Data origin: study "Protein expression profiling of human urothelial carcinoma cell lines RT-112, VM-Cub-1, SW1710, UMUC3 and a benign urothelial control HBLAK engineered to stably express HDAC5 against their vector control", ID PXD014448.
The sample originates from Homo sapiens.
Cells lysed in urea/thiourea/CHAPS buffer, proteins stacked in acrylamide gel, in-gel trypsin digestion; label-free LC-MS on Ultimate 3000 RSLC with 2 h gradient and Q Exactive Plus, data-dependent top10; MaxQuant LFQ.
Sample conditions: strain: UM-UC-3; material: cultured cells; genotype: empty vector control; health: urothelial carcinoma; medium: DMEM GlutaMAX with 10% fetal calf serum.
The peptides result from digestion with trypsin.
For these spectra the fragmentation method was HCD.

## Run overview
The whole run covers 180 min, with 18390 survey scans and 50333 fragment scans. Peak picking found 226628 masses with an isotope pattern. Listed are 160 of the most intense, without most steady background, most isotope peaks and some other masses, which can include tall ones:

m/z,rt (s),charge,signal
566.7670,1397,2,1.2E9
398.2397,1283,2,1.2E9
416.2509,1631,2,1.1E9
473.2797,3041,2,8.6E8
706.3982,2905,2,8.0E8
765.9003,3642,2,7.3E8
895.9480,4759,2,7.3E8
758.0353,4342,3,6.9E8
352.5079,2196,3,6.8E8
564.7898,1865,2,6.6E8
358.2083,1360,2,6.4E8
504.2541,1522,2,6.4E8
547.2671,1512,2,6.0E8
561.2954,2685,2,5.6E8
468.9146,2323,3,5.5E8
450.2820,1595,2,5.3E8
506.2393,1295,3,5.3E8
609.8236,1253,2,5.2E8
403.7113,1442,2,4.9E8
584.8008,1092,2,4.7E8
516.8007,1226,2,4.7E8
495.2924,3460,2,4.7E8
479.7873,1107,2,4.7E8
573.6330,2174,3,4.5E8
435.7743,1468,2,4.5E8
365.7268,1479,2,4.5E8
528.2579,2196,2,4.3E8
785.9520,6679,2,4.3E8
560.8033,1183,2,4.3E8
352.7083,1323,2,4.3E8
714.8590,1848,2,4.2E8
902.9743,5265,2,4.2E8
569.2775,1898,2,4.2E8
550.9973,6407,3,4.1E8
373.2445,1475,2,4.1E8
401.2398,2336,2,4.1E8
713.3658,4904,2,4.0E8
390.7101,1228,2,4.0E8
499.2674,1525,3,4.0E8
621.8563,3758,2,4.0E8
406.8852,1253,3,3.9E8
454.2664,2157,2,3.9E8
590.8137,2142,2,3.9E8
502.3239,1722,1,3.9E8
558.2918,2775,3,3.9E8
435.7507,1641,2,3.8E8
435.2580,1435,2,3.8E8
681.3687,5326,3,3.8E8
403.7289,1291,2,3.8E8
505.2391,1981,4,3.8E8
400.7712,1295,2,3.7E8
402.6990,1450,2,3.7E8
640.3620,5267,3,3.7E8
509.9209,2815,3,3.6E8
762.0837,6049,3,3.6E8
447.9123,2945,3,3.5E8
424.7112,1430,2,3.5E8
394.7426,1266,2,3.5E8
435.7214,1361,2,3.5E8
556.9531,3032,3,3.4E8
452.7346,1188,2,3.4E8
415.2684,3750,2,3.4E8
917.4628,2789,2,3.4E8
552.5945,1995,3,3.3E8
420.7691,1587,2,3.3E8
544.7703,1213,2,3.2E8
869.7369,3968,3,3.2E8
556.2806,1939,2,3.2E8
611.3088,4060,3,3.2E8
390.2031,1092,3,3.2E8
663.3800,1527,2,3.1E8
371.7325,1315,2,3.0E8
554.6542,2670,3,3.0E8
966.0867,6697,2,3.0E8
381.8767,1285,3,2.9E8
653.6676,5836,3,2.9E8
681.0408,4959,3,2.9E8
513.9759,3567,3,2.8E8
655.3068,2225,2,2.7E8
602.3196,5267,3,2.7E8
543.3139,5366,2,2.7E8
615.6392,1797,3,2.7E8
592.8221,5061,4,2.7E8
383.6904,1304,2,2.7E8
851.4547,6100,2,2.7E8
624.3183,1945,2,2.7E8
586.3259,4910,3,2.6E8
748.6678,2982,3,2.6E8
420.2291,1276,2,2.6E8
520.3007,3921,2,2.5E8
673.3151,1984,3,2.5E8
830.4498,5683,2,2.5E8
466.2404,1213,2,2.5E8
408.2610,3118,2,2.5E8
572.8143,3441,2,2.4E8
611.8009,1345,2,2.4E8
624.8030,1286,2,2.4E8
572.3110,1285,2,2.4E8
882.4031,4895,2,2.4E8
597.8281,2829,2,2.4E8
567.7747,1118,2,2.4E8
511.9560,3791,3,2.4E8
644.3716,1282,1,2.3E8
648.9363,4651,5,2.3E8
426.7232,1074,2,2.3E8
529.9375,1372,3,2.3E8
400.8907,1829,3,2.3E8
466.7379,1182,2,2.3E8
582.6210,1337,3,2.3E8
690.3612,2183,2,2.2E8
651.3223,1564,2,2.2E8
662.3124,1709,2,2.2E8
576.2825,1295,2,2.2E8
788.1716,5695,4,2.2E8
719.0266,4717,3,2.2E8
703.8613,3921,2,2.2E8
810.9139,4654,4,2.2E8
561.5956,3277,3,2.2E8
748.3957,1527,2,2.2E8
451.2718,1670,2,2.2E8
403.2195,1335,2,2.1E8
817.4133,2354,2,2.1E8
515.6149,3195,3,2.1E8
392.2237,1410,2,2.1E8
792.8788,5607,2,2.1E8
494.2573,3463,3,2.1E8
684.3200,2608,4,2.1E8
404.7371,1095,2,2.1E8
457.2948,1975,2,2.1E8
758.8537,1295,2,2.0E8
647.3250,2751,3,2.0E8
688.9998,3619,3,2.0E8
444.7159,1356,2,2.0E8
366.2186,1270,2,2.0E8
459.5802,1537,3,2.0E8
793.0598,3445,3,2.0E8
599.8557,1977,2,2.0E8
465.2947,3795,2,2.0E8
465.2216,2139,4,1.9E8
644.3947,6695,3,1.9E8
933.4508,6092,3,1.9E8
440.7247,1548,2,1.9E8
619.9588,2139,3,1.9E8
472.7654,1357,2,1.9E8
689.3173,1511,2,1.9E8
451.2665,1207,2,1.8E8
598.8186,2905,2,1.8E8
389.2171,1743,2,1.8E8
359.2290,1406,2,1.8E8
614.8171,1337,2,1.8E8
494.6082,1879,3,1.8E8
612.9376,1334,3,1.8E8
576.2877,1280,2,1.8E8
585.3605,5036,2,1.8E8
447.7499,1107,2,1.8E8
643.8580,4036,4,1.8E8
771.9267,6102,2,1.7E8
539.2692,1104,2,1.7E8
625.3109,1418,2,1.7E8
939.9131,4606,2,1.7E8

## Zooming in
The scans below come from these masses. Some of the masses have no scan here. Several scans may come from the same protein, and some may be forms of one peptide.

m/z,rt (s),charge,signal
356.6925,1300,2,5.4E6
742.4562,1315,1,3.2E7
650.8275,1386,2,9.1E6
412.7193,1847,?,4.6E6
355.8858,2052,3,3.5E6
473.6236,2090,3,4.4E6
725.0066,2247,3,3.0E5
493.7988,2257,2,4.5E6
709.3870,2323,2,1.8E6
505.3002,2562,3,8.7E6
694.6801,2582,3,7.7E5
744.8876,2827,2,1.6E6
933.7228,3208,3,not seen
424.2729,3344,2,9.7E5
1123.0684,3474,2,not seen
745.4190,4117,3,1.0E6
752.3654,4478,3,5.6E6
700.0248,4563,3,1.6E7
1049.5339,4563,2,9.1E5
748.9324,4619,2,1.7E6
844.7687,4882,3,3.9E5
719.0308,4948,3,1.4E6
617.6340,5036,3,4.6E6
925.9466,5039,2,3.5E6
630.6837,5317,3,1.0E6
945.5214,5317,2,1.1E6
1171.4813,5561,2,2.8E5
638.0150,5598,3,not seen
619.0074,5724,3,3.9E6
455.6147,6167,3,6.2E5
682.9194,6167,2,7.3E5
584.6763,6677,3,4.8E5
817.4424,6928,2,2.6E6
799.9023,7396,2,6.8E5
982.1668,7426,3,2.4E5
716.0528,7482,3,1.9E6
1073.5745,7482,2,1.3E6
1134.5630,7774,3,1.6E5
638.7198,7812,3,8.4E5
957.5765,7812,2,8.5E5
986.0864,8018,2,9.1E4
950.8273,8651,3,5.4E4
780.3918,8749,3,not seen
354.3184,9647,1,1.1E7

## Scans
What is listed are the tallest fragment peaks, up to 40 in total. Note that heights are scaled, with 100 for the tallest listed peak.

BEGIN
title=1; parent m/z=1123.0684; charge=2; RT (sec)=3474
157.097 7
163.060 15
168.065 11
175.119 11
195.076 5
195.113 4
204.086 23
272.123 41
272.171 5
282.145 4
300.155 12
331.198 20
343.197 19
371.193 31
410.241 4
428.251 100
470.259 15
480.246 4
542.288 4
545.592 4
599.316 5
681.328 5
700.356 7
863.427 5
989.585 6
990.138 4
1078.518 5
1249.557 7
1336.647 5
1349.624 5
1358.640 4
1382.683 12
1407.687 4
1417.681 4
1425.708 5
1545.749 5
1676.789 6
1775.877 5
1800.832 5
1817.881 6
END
Candidate sequences:
1. GVDVVVGGHSNTFLYTGNPPSK [0.99]
Assignments:
y4+ 428.251
b3+ 272.123
b4+ 371.193
y3+ 331.198
a4+ 343.197
b5+ 470.259
b14+ 1382.683
y7+ 700.356
b2+ 157.097
y16+ 1676.789
b18+ 1817.881
y13+ 1425.708
y8+ 863.427
y6+ 599.316
b15+ 1545.749
b18-NH3+ 1800.832
y17+ 1775.877
int PPS 282.145
y4-H2O+ 410.241
y13-H2O+ 1407.687
y5+ 542.288
int PP 195.113

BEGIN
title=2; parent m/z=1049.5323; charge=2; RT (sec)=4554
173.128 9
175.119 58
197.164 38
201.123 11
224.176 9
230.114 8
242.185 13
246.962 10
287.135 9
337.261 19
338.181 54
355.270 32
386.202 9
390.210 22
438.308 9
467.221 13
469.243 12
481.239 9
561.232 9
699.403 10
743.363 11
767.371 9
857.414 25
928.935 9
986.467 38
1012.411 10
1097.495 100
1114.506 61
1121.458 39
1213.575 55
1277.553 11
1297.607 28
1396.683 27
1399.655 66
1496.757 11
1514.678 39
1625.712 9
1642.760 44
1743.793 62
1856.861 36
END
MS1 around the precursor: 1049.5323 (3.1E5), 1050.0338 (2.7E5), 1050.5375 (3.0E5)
Candidate sequences:
1. KLLTQDWVQENYLEYR [0.99]
Assignments:
y8-NH3+ 1097.495
y10+ 1399.655
y13+ 1743.793
y8+ 1114.506
y1+ 175.119
y9+ 1213.575
y2+ 338.181
y12+ 1642.760
y11+ 1514.678
y7+ 986.467
y14+ 1856.861
b3+ 355.270
y6+ 857.414
b3-H2O+ 337.261
y3+ 467.221
b2+ 242.185
y5+ 743.363
b6+ 699.403
y14++ 928.935
b2-H2O+ 224.176
b4-H2O+ 438.308
y12-NH3+ 1625.712
int TQ 230.114

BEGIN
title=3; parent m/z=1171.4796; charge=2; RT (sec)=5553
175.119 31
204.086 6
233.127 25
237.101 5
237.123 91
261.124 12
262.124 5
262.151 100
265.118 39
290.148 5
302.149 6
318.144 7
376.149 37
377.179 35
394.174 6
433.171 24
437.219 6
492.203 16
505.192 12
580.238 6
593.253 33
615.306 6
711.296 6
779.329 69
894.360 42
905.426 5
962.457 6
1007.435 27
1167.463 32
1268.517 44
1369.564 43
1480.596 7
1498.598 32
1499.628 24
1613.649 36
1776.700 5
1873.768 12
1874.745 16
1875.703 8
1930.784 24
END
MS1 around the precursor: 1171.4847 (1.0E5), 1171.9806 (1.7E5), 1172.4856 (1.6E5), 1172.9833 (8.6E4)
Candidate sequences:
1. TYFGPYDETTC[Carbamidomethyl]IDWTDDSR [0.99]
Assignments:
y2+ 262.151
a2+ 237.123
y6+ 779.329
y10+ 1268.517
y11+ 1369.564
y7+ 894.360
b2+ 265.118
int PYD 376.149
y13+ 1613.649
y3+ 377.179
y5+ 593.253
y9+ 1167.463
y12+ 1498.598
y1+ 175.119
y8+ 1007.435
int PY-CO 233.127
y16+ 1930.784
int GPYD 433.171
y4+ 492.203
int PYDE 505.192
int PY 261.124
y15+ 1873.768
y12-H2O+ 1480.596
int GPY 318.144
b3-H2O+ 394.174
int FGP 302.149
y14+ 1776.700

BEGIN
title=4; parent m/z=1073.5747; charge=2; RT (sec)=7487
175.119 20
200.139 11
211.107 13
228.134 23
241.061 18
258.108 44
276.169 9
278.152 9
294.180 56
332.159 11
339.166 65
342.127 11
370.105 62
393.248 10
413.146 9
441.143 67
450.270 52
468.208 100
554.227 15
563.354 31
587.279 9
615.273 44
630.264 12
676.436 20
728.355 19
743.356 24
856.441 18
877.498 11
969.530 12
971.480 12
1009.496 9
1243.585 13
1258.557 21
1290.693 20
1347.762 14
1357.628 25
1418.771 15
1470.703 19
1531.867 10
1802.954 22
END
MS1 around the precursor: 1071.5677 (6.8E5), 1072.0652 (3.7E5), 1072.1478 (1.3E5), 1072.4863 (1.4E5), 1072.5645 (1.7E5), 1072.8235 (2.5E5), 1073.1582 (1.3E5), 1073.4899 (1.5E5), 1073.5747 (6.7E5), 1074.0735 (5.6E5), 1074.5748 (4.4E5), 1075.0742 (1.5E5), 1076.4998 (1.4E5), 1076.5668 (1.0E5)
Candidate sequences:
1. [Gln->pyro-Glu]-QVQEFLKDGDDVIIIGVFK [0.99]
Assignments:
b4+ 468.208
b3+ 339.166
y2+ 294.180
y4+ 450.270
int QE 258.108
b5+ 615.273
y5+ 563.354
b12+ 1357.628
int VQ 228.134
b11+ 1258.557
y12+ 1290.693
y6+ 676.436
b13+ 1470.703
b6+ 728.355
b7+ 856.441
y13+ 1418.771
b2+ 211.107
b8+ 971.480
int VQ-CO 200.139
y14+ 1531.867
y3+ 393.248
y2-H2O+ 276.169
a5+ 587.279

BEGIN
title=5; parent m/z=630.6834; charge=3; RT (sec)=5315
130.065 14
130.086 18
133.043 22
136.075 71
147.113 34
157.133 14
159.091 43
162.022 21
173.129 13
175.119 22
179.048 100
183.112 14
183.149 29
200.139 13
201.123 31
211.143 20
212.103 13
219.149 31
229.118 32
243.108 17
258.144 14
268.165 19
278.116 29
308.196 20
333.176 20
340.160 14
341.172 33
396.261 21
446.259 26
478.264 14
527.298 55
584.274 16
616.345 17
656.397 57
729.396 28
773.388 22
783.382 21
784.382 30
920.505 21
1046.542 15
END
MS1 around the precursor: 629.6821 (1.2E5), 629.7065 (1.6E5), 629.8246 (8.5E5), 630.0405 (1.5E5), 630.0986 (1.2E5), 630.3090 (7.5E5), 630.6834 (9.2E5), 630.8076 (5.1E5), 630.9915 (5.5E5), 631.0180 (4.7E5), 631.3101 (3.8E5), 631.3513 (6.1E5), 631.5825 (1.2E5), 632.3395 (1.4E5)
Candidate sequences:
1. [Acetyl]-AGYKPVAIQTYPILGEK [0.90]
Assignments:
Y immonium 136.075
y6+ 656.397
y1+ 147.113
b7+ 729.396
y4+ 446.259
int KPVA 396.261
y8+ 920.505
y3+ 333.176
int PVA 268.165
y1-NH3+ 130.086
y2-H2O+ 258.144

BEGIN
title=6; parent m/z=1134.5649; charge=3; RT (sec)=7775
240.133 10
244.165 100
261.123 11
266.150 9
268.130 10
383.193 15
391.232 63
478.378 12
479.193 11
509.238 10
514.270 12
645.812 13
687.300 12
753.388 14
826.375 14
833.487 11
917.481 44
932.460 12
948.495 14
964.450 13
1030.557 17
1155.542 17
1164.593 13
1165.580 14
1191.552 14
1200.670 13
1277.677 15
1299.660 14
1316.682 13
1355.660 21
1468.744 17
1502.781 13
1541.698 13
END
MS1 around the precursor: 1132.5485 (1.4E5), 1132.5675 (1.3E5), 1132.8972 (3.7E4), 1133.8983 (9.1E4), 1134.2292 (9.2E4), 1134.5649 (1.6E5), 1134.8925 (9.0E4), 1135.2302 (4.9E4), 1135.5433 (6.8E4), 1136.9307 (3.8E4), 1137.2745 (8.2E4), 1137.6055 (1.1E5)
Candidate sequences:
1. EVDPASNTYTLVTC[Carbamidomethyl]LGLSYDGLLGNNQIFPK as its M+2 isotope [0.60]
Assignments:
y2+ 244.165
y3+ 391.232
y8+ 917.481
y9+ 1030.557
int VDPA 383.193
b11+ 1191.552
y11+ 1200.670

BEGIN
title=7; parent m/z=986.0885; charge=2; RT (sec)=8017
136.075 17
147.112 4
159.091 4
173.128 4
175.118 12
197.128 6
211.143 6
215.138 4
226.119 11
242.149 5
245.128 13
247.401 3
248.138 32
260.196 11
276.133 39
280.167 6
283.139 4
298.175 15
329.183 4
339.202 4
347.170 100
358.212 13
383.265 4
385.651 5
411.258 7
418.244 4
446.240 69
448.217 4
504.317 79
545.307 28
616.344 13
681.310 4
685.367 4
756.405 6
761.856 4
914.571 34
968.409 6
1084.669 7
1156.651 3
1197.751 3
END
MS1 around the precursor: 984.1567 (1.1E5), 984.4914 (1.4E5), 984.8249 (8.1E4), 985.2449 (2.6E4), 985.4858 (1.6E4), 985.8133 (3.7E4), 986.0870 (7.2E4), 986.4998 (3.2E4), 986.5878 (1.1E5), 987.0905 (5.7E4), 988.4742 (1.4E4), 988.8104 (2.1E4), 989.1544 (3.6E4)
Candidate sequences:
1. [Carbamidomethyl]-AFAVVASALGIPSLLPFLK [0.75]
Assignments:
b3+ 347.170
y4+ 504.317
b4+ 446.240
b2+ 276.133
y8+ 914.571
a2+ 248.138
b5+ 545.307
int IPS 298.175
int PF 245.128
int LPF 358.212
b6+ 616.344
y2+ 260.196
int IPSL 411.258
y10+ 1084.669
int IP 211.143
b8-H2O+ 756.405
int IPS-H2O 280.167
int ALG 242.149
b7-H2O+ 685.367
y1+ 147.112
a4+ 418.244
int VASA 329.183
y11+ 1197.751

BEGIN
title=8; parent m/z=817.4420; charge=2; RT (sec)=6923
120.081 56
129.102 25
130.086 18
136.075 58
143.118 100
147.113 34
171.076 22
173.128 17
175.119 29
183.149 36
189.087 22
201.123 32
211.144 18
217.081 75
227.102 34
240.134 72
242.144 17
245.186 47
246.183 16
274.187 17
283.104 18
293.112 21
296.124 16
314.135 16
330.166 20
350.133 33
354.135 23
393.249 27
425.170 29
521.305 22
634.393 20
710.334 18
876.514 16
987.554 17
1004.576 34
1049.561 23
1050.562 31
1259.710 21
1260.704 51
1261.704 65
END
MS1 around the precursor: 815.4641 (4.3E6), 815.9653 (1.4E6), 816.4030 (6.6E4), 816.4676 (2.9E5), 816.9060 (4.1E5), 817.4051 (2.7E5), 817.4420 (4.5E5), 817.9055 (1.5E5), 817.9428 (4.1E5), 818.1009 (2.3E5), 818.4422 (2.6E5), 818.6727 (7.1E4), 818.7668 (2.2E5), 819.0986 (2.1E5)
Candidate sequences:
1. TDLSNVQELLQFVK [0.99]
Assignments:
b2+ 217.081
F immonium 120.081
y1+ 147.113
y8+ 1004.576
y3+ 393.249
y1-H2O+ 129.102
a2+ 189.087
y4+ 521.305
b3+ 330.166
y5+ 634.393
y1-NH3+ 130.086
y8-NH3+ 987.554
y2+ 246.183
y7+ 876.514

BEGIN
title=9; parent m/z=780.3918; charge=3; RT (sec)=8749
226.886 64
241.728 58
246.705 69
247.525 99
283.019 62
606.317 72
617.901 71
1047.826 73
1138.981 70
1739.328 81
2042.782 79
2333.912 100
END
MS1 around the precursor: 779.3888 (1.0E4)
Candidate sequences:
1. KLC[Carbamidomethyl]ELQPEEKC[Carbamidomethyl]C[Carbamidomethyl]VVGTLFK as its M+1 isotope [0.30]
Assignments:
y10++ 606.317

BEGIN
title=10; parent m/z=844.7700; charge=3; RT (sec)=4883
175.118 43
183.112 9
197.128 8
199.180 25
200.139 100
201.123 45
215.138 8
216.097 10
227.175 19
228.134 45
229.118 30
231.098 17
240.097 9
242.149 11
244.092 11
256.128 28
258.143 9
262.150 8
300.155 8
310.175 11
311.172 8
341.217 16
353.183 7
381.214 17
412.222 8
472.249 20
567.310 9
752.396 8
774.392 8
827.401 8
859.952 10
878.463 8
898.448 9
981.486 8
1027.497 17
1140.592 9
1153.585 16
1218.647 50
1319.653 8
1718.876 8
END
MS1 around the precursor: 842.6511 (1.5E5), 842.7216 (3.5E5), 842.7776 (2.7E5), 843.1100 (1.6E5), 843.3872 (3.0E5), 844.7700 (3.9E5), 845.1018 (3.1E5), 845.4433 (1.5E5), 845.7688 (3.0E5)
Candidate sequences:
1. [Carbamidomethyl]-AVTELNEPLSNEDRNLLSVAYK [0.35]
Assignments:
a2+ 200.139
b2+ 228.134
y3+ 381.214
int NLL 341.217
y2+ 310.175
y15++ 859.952
int SVA 258.143
y5+ 567.310
b3-H2O+ 311.172
y17++ 981.486
y15+ 1718.876

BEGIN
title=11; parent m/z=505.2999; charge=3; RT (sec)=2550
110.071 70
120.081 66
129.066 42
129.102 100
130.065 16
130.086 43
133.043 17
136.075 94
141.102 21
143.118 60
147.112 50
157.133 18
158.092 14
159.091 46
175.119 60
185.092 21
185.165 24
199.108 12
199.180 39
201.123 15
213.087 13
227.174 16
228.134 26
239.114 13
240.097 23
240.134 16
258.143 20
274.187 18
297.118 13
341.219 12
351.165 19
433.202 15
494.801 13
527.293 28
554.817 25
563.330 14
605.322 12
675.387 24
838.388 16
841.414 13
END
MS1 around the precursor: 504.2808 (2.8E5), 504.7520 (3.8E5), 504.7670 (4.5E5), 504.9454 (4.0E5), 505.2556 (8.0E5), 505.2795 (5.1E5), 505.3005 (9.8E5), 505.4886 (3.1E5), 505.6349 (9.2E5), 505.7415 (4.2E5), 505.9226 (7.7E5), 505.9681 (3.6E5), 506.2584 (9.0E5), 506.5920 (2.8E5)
Candidate sequences:
1. QQGVLALRPYLQK [0.60]
Assignments:
y1-H2O+ 129.102
Y immonium 136.075
y1+ 147.112
y1-NH3+ 130.086
b10-H2O++ 554.817
b12-H2O++ 675.387
b2-NH3+ 240.097
y2-NH3+ 258.143
b2-H2O+ 239.114
b3-NH3+ 297.118
y8++ 494.801
int GVLA 341.219

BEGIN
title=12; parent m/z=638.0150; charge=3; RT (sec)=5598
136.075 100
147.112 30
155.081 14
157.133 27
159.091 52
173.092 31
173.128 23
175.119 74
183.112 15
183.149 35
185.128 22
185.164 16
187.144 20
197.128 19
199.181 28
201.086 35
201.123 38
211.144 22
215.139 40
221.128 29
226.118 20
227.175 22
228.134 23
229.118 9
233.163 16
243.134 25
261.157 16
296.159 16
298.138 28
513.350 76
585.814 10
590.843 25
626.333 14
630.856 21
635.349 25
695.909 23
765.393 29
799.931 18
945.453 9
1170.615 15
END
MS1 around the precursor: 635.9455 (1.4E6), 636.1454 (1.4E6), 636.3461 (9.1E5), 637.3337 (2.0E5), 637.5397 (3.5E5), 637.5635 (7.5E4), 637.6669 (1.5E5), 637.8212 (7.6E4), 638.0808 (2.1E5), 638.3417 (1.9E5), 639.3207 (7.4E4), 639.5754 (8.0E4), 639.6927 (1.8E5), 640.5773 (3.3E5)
Candidate sequences:
1. EALSNKVDELAH[Carbamidomethyl]FLLR [0.30]
Assignments:
y1+ 175.119
b2+ 201.086
a2+ 173.092
y10++ 635.349
y13++ 799.931
b3-H2O+ 296.159
b11+ 1170.615
b11++ 585.814

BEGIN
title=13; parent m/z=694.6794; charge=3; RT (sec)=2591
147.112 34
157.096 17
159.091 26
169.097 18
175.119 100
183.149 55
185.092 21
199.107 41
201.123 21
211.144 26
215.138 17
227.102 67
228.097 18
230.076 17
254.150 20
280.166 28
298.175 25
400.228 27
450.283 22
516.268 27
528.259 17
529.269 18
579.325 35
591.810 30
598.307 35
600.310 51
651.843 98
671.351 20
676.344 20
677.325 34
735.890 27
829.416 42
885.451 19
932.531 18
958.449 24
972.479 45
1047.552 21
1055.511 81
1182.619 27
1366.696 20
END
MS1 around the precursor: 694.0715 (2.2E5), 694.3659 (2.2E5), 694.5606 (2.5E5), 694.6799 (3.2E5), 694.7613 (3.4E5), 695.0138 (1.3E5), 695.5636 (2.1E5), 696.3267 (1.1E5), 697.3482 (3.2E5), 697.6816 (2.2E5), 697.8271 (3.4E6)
Candidate sequences:
1. FSQGPTPAAAVPEGTAAEGAPR [0.90]
Assignments:
y1+ 175.119
y11+ 1055.511
y6+ 600.310
y9+ 829.416
y4+ 400.228
y7+ 671.351
y5+ 529.269
y11++ 528.259

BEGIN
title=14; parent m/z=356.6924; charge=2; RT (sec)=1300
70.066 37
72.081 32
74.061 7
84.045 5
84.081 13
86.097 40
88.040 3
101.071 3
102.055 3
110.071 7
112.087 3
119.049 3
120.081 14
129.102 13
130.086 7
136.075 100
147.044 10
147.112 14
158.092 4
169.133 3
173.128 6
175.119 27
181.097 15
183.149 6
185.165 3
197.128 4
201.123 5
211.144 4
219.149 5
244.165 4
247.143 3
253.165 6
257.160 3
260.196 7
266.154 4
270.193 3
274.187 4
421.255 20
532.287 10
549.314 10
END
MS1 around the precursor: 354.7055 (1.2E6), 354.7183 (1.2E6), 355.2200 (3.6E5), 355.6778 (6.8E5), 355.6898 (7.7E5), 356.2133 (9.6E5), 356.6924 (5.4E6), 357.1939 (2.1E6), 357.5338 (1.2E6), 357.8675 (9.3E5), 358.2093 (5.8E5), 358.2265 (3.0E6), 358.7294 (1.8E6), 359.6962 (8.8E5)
Candidate sequences:
1. TPQGPGR [0.60]
Assignments:
P immonium 70.066
y1+ 175.119
b2-H2O+ 181.097
a1+ 74.061
Q-NH3 immonium 84.045
y1-NH3+ 158.092
R-NH3 immonium 112.087
Q immonium 101.071

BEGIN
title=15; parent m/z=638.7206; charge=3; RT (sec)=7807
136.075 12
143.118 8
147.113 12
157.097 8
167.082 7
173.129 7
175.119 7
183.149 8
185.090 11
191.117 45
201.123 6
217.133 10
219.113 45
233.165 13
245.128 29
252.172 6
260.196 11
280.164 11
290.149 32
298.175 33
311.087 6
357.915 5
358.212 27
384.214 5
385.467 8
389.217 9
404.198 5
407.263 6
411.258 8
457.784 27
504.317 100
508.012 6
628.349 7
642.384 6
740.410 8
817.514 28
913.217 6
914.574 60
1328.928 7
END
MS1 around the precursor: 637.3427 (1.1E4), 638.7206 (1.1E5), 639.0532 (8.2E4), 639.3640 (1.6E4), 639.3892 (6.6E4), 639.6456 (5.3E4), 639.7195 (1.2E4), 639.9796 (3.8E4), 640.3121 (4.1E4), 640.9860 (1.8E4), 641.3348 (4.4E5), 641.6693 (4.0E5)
Candidate sequences:
1. AFAVVASALGIPSLLPFLK [0.99]
Assignments:
y4+ 504.317
y8+ 914.574
b2+ 219.113
a2+ 191.117
int IPS 298.175
b3+ 290.149
int PF 245.128
y7+ 817.514
y8++ 457.784
int LPF 358.212
y1+ 147.113
int IPS-H2O 280.164
y2+ 260.196
int PS 185.090
int PF-CO 217.133
b4+ 389.217
int IPSL 411.258
int PS-CO 157.097
b7-H2O+ 628.349
int PS-H2O 167.082
int SL-CO 173.129
int SL 201.123
y3+ 407.263

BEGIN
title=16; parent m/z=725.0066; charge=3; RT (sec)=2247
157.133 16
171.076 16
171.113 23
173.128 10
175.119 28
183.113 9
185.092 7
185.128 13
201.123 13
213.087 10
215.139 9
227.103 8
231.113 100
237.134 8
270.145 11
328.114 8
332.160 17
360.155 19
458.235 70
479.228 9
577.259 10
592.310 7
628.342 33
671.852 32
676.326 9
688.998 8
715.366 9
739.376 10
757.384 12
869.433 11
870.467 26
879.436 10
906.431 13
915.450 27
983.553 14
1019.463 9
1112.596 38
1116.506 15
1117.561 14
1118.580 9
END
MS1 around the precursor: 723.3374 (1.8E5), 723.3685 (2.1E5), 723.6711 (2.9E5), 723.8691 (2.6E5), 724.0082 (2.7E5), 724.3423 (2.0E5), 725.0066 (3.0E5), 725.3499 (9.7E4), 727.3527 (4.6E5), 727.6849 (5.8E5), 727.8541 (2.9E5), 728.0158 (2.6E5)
Candidate sequences:
1. KPSVPDSASPADDSFVDPGER [0.60]
Assignments:
y4+ 458.235
y1+ 175.119
y8+ 906.431
b9+ 869.433

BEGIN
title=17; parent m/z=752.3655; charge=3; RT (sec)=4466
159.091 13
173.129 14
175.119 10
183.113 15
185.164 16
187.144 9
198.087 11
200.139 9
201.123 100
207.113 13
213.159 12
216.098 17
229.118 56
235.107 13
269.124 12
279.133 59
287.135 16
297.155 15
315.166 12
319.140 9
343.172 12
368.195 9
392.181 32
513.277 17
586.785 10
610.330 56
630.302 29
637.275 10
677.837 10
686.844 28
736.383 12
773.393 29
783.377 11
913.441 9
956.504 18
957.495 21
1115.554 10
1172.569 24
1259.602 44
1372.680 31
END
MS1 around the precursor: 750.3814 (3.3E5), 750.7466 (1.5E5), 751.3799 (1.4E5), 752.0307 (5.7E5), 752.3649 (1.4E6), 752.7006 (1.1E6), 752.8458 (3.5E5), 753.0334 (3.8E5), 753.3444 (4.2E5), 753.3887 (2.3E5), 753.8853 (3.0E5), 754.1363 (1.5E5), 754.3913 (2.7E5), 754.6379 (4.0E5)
Candidate sequences: unassigned

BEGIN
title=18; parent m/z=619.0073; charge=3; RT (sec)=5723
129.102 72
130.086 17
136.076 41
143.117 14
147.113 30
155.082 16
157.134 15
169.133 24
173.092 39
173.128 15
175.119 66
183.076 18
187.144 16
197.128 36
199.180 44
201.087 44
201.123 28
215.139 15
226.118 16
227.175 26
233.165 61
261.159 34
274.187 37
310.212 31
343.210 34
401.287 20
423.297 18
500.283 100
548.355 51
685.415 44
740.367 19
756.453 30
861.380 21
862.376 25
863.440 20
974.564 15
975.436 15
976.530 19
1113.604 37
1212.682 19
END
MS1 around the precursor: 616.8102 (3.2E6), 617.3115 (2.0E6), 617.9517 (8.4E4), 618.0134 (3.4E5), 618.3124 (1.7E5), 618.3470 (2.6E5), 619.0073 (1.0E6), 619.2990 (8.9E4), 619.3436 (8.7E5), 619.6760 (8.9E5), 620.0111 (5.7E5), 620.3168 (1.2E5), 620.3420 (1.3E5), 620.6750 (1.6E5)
Candidate sequences:
1. EALSNKVDELAHFLLR [0.99]
Assignments:
y1+ 175.119
y4+ 548.355
b2+ 201.087
y5+ 685.415
a2+ 173.092
y9+ 1113.604
y5++ 343.210
y6+ 756.453
y3+ 401.287
y10+ 1212.682
b2-H2O+ 183.076

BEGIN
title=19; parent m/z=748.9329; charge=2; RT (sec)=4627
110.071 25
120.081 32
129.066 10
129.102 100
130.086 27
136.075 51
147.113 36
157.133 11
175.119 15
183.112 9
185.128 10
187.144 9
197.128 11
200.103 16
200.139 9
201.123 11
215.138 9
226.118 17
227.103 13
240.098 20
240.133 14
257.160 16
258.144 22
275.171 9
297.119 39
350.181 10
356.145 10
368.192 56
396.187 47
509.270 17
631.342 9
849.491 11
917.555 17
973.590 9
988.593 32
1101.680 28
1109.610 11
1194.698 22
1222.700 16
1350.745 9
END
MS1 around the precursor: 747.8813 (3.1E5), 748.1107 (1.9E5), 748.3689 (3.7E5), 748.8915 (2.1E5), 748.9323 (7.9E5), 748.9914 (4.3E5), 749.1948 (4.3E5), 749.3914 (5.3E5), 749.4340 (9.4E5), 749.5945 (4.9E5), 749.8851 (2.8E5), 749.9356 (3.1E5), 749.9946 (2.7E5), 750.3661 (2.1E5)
Candidate sequences:
1. [Gln->pyro-Glu]-QQGVLALRPYLQK [0.99]
Assignments:
y1-H2O+ 129.102
a4+ 368.192
Y immonium 136.075
b4+ 396.187
b3+ 297.119
y1+ 147.113
y8+ 988.593
y9+ 1101.680
y1-NH3+ 130.086
y2-NH3+ 258.144
a11+ 1194.698
b2+ 240.098
y7+ 917.555
b5+ 509.270
b11+ 1222.700
y2-H2O+ 257.160
b8+ 849.491
int LA-CO 157.133
b10+ 1109.610
int LA 185.128
y5-NH3+ 631.342
y2+ 275.171
b12+ 1350.745

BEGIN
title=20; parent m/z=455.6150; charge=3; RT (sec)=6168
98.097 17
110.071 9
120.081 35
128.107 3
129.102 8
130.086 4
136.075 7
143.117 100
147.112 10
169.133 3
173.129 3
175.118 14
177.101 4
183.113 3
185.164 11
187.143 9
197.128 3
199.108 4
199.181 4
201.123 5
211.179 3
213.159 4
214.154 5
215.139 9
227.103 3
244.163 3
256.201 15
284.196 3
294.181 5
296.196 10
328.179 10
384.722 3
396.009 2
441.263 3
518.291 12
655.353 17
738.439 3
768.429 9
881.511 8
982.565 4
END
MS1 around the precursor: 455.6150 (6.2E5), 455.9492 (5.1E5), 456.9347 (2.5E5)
Candidate sequences:
1. GTGRPSVLLLPVR [0.90]
Assignments:
b7+ 655.353
y1+ 175.118
b7++ 328.179
b8+ 768.429
b9+ 881.511
b9++ 441.263
b8++ 384.722

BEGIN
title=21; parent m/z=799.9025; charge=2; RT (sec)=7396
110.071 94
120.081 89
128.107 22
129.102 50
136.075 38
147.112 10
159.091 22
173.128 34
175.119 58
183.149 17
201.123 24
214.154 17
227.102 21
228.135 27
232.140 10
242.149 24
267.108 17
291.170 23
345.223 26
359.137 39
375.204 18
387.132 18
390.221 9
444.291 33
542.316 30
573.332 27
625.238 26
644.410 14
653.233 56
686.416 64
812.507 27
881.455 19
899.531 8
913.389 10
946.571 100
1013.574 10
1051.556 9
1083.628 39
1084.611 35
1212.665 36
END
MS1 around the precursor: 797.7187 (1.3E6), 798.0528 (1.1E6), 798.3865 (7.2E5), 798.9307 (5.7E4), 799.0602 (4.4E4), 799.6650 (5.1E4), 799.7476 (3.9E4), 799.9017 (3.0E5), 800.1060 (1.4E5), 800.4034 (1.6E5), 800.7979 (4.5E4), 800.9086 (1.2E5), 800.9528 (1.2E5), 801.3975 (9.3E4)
Candidate sequences:
1. C[Pyro-carbamidomethyl]SGVEHFILEVIGR [0.70]
Assignments:
y8+ 946.571
H immonium 110.071
F immonium 120.081
y6+ 686.416
y1+ 175.119
b6+ 653.233
y9+ 1083.628
a4+ 359.137
y10+ 1212.665
y4+ 444.291
y9++ 542.316
y5+ 573.332
a6+ 625.238
y3+ 345.223
b4+ 387.132
int EH 267.108
y2+ 232.140
b8+ 913.389

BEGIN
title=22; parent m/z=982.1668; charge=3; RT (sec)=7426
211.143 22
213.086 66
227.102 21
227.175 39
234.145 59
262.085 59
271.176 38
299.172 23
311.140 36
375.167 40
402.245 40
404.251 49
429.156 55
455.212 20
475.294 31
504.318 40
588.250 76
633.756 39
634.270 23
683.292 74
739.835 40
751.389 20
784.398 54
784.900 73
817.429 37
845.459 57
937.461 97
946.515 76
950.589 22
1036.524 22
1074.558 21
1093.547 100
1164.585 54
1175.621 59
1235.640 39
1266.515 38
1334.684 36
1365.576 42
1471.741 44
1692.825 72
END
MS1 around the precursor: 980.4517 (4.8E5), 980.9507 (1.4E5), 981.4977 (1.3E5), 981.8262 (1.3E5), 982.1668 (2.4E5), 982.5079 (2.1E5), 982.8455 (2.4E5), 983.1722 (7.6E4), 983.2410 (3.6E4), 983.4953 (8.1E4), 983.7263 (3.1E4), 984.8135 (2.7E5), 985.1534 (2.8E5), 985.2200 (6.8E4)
Candidate sequences:
1. GPEDQTVLLVTVPDFSATQTAC[Carbamidomethyl]LVNLR [0.60]
Assignments:
y8+ 946.515
y15+ 1692.825
y10+ 1175.621
y7+ 845.459
y3+ 402.245
b12-NH3+ 1235.640
y2-NH3+ 271.176
y9+ 1074.558

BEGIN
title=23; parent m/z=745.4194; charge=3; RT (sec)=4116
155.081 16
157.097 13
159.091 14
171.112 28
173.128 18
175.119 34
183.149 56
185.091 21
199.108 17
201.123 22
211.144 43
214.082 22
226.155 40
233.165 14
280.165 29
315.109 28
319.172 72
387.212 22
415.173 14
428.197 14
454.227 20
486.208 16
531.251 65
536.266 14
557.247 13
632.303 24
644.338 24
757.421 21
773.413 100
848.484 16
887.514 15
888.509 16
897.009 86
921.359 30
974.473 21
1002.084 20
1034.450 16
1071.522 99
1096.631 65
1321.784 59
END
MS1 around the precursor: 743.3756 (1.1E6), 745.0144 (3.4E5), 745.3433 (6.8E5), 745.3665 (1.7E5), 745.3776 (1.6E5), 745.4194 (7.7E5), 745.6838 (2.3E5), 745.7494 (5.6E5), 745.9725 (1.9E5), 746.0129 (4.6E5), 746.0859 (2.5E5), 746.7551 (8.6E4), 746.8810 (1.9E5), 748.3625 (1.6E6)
Candidate sequences:
1. GSSPLPTATTPKPLIPTEASIR [0.90]
Assignments:
y7+ 773.413
y17++ 897.009
y10+ 1096.631
y12+ 1321.784
y1+ 175.119
y7++ 387.212
b3-H2O+ 214.082
y19++ 1002.084
y16++ 848.484
Further peaks fit a co-eluting peptide: YNHAAC[Carbamidomethyl]FGLQPGC[Carbamidomethyl]LLPDGSR (3+), giving y3+ 319.172, b3+ 415.173, b4+ 486.208, y5+ 531.251, b5+ 557.247, y6+ 644.338, y7+ 757.421, y9+ 974.473, b9+ 1034.450, y10+ 1071.522

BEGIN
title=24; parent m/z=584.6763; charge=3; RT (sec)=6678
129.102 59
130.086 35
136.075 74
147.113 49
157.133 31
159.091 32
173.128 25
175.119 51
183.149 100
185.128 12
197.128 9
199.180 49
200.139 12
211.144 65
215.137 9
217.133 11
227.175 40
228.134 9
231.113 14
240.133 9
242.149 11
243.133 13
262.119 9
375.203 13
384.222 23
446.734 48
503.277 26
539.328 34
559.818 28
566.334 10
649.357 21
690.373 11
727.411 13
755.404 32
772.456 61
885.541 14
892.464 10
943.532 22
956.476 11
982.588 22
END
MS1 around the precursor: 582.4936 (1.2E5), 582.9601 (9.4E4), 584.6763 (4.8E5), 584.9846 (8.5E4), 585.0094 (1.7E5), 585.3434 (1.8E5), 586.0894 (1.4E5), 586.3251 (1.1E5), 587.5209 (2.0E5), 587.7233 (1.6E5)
Candidate sequences:
1. ERDQLLHILFNLIK [0.90]
Assignments:
y1-H2O+ 129.102
y1+ 147.113
b7++ 446.734
y1-NH3+ 130.086
b6+ 755.404
b9++ 559.818
b8++ 503.277
int LFN 375.203
a6+ 727.411
b11++ 690.373
b7+ 892.464

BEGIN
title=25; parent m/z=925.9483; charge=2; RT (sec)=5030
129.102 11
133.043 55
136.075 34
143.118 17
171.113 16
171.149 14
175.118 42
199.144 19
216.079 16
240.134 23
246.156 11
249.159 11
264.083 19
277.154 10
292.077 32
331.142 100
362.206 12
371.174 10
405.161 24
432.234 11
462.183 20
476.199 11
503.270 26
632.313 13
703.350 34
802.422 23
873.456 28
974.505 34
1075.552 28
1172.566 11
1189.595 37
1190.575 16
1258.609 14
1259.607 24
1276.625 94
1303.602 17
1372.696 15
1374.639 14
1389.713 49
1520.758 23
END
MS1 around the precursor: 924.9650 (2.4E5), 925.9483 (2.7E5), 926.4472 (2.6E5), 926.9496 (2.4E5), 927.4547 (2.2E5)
Candidate sequences:
1. AVC[Carbamidomethyl]MLSNTTAVAEAWAR [0.99]
Assignments:
b3+ 331.142
y12+ 1276.625
C(cam) immonium 133.043
y13+ 1389.713
y1+ 175.118
y11+ 1189.595
y6+ 703.350
y9+ 974.505
int C[Carbamidomethyl]M 292.077
y8+ 873.456
y10+ 1075.552
y4+ 503.270
int C[Carbamidomethyl]ML 405.161
y12-NH3+ 1259.607
y7+ 802.422
y14+ 1520.758
b4+ 462.183
int C[Carbamidomethyl]M-CO 264.083
a2+ 143.118
b2+ 171.113
y12-H2O+ 1258.609
y5+ 632.313
y11-NH3+ 1172.566
y3+ 432.234
y2+ 246.156

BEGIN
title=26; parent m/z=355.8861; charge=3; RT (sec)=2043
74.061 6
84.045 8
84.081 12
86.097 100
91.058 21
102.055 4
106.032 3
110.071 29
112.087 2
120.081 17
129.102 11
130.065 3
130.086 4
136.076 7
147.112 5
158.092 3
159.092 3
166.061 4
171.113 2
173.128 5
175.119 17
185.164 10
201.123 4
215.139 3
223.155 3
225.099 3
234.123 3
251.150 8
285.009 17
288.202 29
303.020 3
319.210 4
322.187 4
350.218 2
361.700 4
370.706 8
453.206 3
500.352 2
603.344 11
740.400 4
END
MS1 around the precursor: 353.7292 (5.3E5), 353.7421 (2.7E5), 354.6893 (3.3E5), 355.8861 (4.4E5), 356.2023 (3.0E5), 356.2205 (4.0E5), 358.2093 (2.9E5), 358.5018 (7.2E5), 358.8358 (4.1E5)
Candidate sequences:
1. IVLHSLDLR [0.98]
Assignments:
L/I immonium 86.097
H immonium 110.071
y2+ 288.202
y1+ 175.119
y5+ 603.344
a2+ 185.164
int LH 251.150
y6++ 370.706
int SL-CO 173.128
y6+ 740.400
int SL 201.123
y6-H2O++ 361.700
y1-NH3+ 158.092
int HSLD 453.206
int LH-CO 223.155
int HS 225.099
int VLH 350.218
R-NH3 immonium 112.087

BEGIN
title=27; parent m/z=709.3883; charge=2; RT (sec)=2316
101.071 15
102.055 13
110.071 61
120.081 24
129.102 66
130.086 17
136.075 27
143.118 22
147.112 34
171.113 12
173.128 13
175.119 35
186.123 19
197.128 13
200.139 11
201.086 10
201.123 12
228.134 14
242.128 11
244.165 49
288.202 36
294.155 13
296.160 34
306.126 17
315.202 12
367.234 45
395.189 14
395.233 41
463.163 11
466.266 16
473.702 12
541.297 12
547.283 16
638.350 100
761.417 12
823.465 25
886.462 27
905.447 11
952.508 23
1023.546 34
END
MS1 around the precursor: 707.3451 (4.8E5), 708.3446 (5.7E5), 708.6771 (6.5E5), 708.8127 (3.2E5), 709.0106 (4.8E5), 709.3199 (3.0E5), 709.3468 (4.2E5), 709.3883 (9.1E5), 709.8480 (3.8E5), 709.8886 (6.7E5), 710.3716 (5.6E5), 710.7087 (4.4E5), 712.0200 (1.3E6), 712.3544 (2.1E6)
Candidate sequences:
1. [Gln->pyro-Glu]-QLAVAEGKPPEAPK [0.99]
Assignments:
y6+ 638.350
y1-H2O+ 129.102
y2+ 244.165
b3+ 296.160
y10+ 1023.546
y1+ 147.112
y8+ 823.465
y9+ 952.508
int AV-CO 143.118
int GK 186.123
y1-NH3+ 130.086
b5+ 466.266
Q immonium 101.071
int PPEA 395.189
E immonium 102.055
a2+ 197.128
y3+ 315.202
int AV 171.113
y5+ 541.297
int AE 201.086

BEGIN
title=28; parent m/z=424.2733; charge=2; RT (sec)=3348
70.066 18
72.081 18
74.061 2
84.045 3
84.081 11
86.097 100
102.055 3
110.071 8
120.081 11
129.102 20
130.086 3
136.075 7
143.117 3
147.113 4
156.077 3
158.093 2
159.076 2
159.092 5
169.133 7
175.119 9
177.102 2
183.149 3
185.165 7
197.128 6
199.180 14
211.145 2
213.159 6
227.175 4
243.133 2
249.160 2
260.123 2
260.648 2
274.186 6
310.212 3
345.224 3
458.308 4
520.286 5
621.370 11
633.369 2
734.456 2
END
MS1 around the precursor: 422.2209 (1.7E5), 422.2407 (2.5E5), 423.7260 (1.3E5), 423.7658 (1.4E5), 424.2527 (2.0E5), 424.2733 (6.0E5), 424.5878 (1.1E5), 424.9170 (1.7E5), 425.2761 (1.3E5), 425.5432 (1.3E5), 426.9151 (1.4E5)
Candidate sequences:
1. LLYLGIR [0.99]
Assignments:
L/I immonium 86.097
a2+ 199.180
y5+ 621.370
y1+ 175.119
Y immonium 136.075
b2+ 227.175
y4+ 458.308
y3+ 345.224
y1-NH3+ 158.093
y6+ 734.456

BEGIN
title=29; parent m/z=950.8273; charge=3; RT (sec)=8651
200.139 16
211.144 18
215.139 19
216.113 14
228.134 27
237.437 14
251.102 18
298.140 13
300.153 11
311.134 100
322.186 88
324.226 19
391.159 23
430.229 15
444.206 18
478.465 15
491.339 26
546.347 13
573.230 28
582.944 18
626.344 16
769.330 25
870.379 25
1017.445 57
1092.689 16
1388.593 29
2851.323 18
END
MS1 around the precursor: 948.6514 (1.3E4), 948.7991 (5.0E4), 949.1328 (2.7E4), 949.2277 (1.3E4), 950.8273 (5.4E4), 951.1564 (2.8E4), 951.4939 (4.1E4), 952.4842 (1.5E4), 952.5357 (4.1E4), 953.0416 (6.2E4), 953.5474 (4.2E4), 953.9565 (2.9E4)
Candidate sequences:
1. LPLISVALVQGWALGGGAEFTTAC[Carbamidomethyl]DFR as its M+1 isotope [0.90]
Assignments:
y2+ 322.186
y8+ 1017.445
y13+ 1388.593
int LGG 228.134
y6+ 769.330
y7+ 870.379
b3+ 324.226
b2+ 211.144

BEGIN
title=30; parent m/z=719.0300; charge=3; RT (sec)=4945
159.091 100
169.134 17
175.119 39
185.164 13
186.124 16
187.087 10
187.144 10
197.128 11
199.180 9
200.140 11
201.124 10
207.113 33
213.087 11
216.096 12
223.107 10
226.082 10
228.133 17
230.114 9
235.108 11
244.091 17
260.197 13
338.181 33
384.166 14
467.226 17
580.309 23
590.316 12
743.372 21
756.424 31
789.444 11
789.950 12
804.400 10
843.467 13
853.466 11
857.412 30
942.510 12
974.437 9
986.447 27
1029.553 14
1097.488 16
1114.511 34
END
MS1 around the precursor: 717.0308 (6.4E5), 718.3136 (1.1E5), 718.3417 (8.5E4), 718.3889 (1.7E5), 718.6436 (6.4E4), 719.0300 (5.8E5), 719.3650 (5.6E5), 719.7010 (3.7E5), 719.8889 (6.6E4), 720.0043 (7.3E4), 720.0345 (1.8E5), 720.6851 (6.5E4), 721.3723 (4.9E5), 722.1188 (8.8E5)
Relative to scan 2, the neutral mass is about 57.02 Da heavier. Recurring here: that scan's y1+, y2+, y3+, y5+, y6+, y7+ and y8+. Moved by the same mass: scan 2's b6+ to 756.424.
Candidate sequences:
1. [Carbamidomethyl]-KLLTQDWVQENYLEYR [0.85]
Assignments:
W immonium 159.091
y1+ 175.119
y8+ 1114.511
y2+ 338.181
b6+ 756.424
y6+ 857.412
y7+ 986.447
y4+ 580.309
y5+ 743.372
int QD 244.091
int VQ 228.133
y3+ 467.226
b1+ 186.124
y8-NH3+ 1097.488
int QD-CO 216.096
b7+ 942.510
int VQ-CO 200.140
int TQ 230.114

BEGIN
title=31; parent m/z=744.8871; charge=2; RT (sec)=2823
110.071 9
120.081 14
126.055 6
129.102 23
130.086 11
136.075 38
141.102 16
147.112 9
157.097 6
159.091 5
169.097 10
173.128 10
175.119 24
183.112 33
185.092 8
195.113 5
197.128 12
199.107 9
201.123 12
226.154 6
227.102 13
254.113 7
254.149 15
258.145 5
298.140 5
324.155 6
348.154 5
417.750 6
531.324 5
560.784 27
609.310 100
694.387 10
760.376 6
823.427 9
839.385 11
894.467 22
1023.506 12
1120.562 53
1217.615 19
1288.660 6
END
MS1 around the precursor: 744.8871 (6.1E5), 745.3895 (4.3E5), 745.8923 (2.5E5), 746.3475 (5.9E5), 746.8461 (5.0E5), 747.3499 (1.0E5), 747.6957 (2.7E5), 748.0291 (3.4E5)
Candidate sequences:
1. VTAPPEAEYSGLVR [0.99]
Assignments:
y11++ 609.310
y10+ 1120.562
Y immonium 136.075
b2-H2O+ 183.112
y10++ 560.784
y1+ 175.119
y8+ 894.467
y11+ 1217.615
int AP-CO 141.102
b3-H2O+ 254.149
int PE 227.102
b2+ 201.123
y9+ 1023.506
y6+ 694.387
int AP 169.097
a2+ 173.128
int PE-CO 199.107
y7+ 823.427
y12+ 1288.660
int PPE 324.155
y5+ 531.324
int SGL 258.145
int PEA 298.140
int PP 195.113

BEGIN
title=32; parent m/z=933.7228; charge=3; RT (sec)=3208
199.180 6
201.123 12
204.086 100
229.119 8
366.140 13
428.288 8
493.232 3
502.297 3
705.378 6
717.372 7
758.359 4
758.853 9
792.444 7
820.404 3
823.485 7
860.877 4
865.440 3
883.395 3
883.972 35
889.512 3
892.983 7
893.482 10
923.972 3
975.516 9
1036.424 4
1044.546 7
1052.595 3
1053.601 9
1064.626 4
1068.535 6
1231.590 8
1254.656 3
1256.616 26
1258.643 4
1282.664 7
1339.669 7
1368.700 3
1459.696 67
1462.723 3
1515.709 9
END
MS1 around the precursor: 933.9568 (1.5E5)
Candidate sequences:
1. DIYTFDGALN[Glycan:HexNAc2Hex7]K as its M+2 isotope [0.90]
Assignments:
HexNAc oxonium 204.086
Y1+ 1459.696
Y0+ 1256.616
HexHexNAc oxonium 366.140
a2+ 201.123
b2+ 229.119
b8+ 883.395
y5+ 502.297
b4+ 493.232
y8+ 865.440

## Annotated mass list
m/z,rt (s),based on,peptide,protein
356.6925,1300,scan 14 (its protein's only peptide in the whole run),TPQGPGR (uncertain),"SLC4A2, if the peptide is right (rests on one peptide)"
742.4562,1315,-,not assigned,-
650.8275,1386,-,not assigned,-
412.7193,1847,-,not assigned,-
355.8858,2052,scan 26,IVLHSLDLR,TRMT1
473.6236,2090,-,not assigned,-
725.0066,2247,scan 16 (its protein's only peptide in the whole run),KPSVPDSASPADDSFVDPGER (uncertain),"NCK1, if the peptide is right (rests on one peptide)"
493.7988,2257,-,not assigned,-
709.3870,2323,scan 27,[Gln->pyro-Glu]-QLAVAEGKPPEAPK,MARS1
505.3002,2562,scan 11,QQGVLALRPYLQK (uncertain),"MARS1, if the peptide is right"
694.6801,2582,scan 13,FSQGPTPAAAVPEGTAAEGAPR,DUS3L
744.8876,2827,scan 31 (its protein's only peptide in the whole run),VTAPPEAEYSGLVR,ITGA5 (rests on one peptide)
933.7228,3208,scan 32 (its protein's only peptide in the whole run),DIYTFDGALN[Glycan:HexNAc2Hex7]K as its M+2 isotope,CD47 (rests on one peptide)
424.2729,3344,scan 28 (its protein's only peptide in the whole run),LLYLGIR,OPA3 (rests on one peptide)
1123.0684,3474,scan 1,GVDVVVGGHSNTFLYTGNPPSK,NT5E
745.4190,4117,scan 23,GSSPLPTATTPKPLIPTEASIR,MSTO1
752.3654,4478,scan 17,not assigned,-
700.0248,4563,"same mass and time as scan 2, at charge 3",KLLTQDWVQENYLEYR,MAGEA4 (or a close relative)
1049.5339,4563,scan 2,KLLTQDWVQENYLEYR,MAGEA4 (or a close relative)
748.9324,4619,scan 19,[Gln->pyro-Glu]-QQGVLALRPYLQK,MARS1
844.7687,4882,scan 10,[Carbamidomethyl]-AVTELNEPLSNEDRNLLSVAYK (only a guess),"YWHAH, if the peptide is right"
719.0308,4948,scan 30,[Carbamidomethyl]-KLLTQDWVQENYLEYR,MAGEA4 (or a close relative)
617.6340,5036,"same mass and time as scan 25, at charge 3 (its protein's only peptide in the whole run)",AVC[Carbamidomethyl]MLSNTTAVAEAWAR,TUBA1C (rests on one peptide)
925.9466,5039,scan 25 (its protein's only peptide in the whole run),AVC[Carbamidomethyl]MLSNTTAVAEAWAR,TUBA1C (rests on one peptide)
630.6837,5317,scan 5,[Acetyl]-AGYKPVAIQTYPILGEK,UTP15
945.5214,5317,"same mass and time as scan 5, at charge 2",[Acetyl]-AGYKPVAIQTYPILGEK,UTP15
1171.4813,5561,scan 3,TYFGPYDETTC[Carbamidomethyl]IDWTDDSR,PWP2
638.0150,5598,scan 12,EALSNKVDELAH[Carbamidomethyl]FLLR (only a guess),"MAGEA4, if the peptide is right"
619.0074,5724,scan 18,EALSNKVDELAHFLLR,MAGEA4
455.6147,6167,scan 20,GTGRPSVLLLPVR,NDUFS3
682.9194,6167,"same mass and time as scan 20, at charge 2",GTGRPSVLLLPVR,NDUFS3
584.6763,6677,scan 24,ERDQLLHILFNLIK,RELCH
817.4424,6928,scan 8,TDLSNVQELLQFVK,POGLUT1
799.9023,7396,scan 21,C[Pyro-carbamidomethyl]SGVEHFILEVIGR (uncertain),"POGLUT1, if the peptide is right"
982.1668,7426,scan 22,GPEDQTVLLVTVPDFSATQTAC[Carbamidomethyl]LVNLR (uncertain),"POLD2, if the peptide is right"
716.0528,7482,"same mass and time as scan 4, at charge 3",[Gln->pyro-Glu]-QVQEFLKDGDDVIIIGVFK,PDIA4
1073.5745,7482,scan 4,[Gln->pyro-Glu]-QVQEFLKDGDDVIIIGVFK,PDIA4
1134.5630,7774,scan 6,EVDPASNTYTLVTC[Carbamidomethyl]LGLSYDGLLGNNQIFPK as its M+2 isotope (uncertain),"MAGEA4, if the peptide is right"
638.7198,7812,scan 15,AFAVVASALGIPSLLPFLK,SF3B1
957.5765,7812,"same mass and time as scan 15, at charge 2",AFAVVASALGIPSLLPFLK,SF3B1
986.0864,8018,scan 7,[Carbamidomethyl]-AFAVVASALGIPSLLPFLK (uncertain),"SF3B1, if the peptide is right"
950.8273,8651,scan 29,LPLISVALVQGWALGGGAEFTTAC[Carbamidomethyl]DFR as its M+1 isotope,ECHDC1
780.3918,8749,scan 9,KLC[Carbamidomethyl]ELQPEEKC[Carbamidomethyl]C[Carbamidomethyl]VVGTLFK as its M+1 isotope (only a guess),"POLD2, if the peptide is right"
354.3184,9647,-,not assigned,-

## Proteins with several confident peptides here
- Scans 2, 18 and 30: 2 peptides of Melanoma-associated antigen 4 (MAGEA4, P43358). These scans cover residues 108-123 and 245-260 of its 317 residues. 1 of the peptides could also come from a close relative. Scans 6 and 12 may belong here too.
- Scans 19 and 27: 2 peptides of Methionine--tRNA ligase, cytoplasmic (MARS1, P56192). These scans cover residues 192-204 and 882-895 of its 900 residues. Scan 11 may belong here too.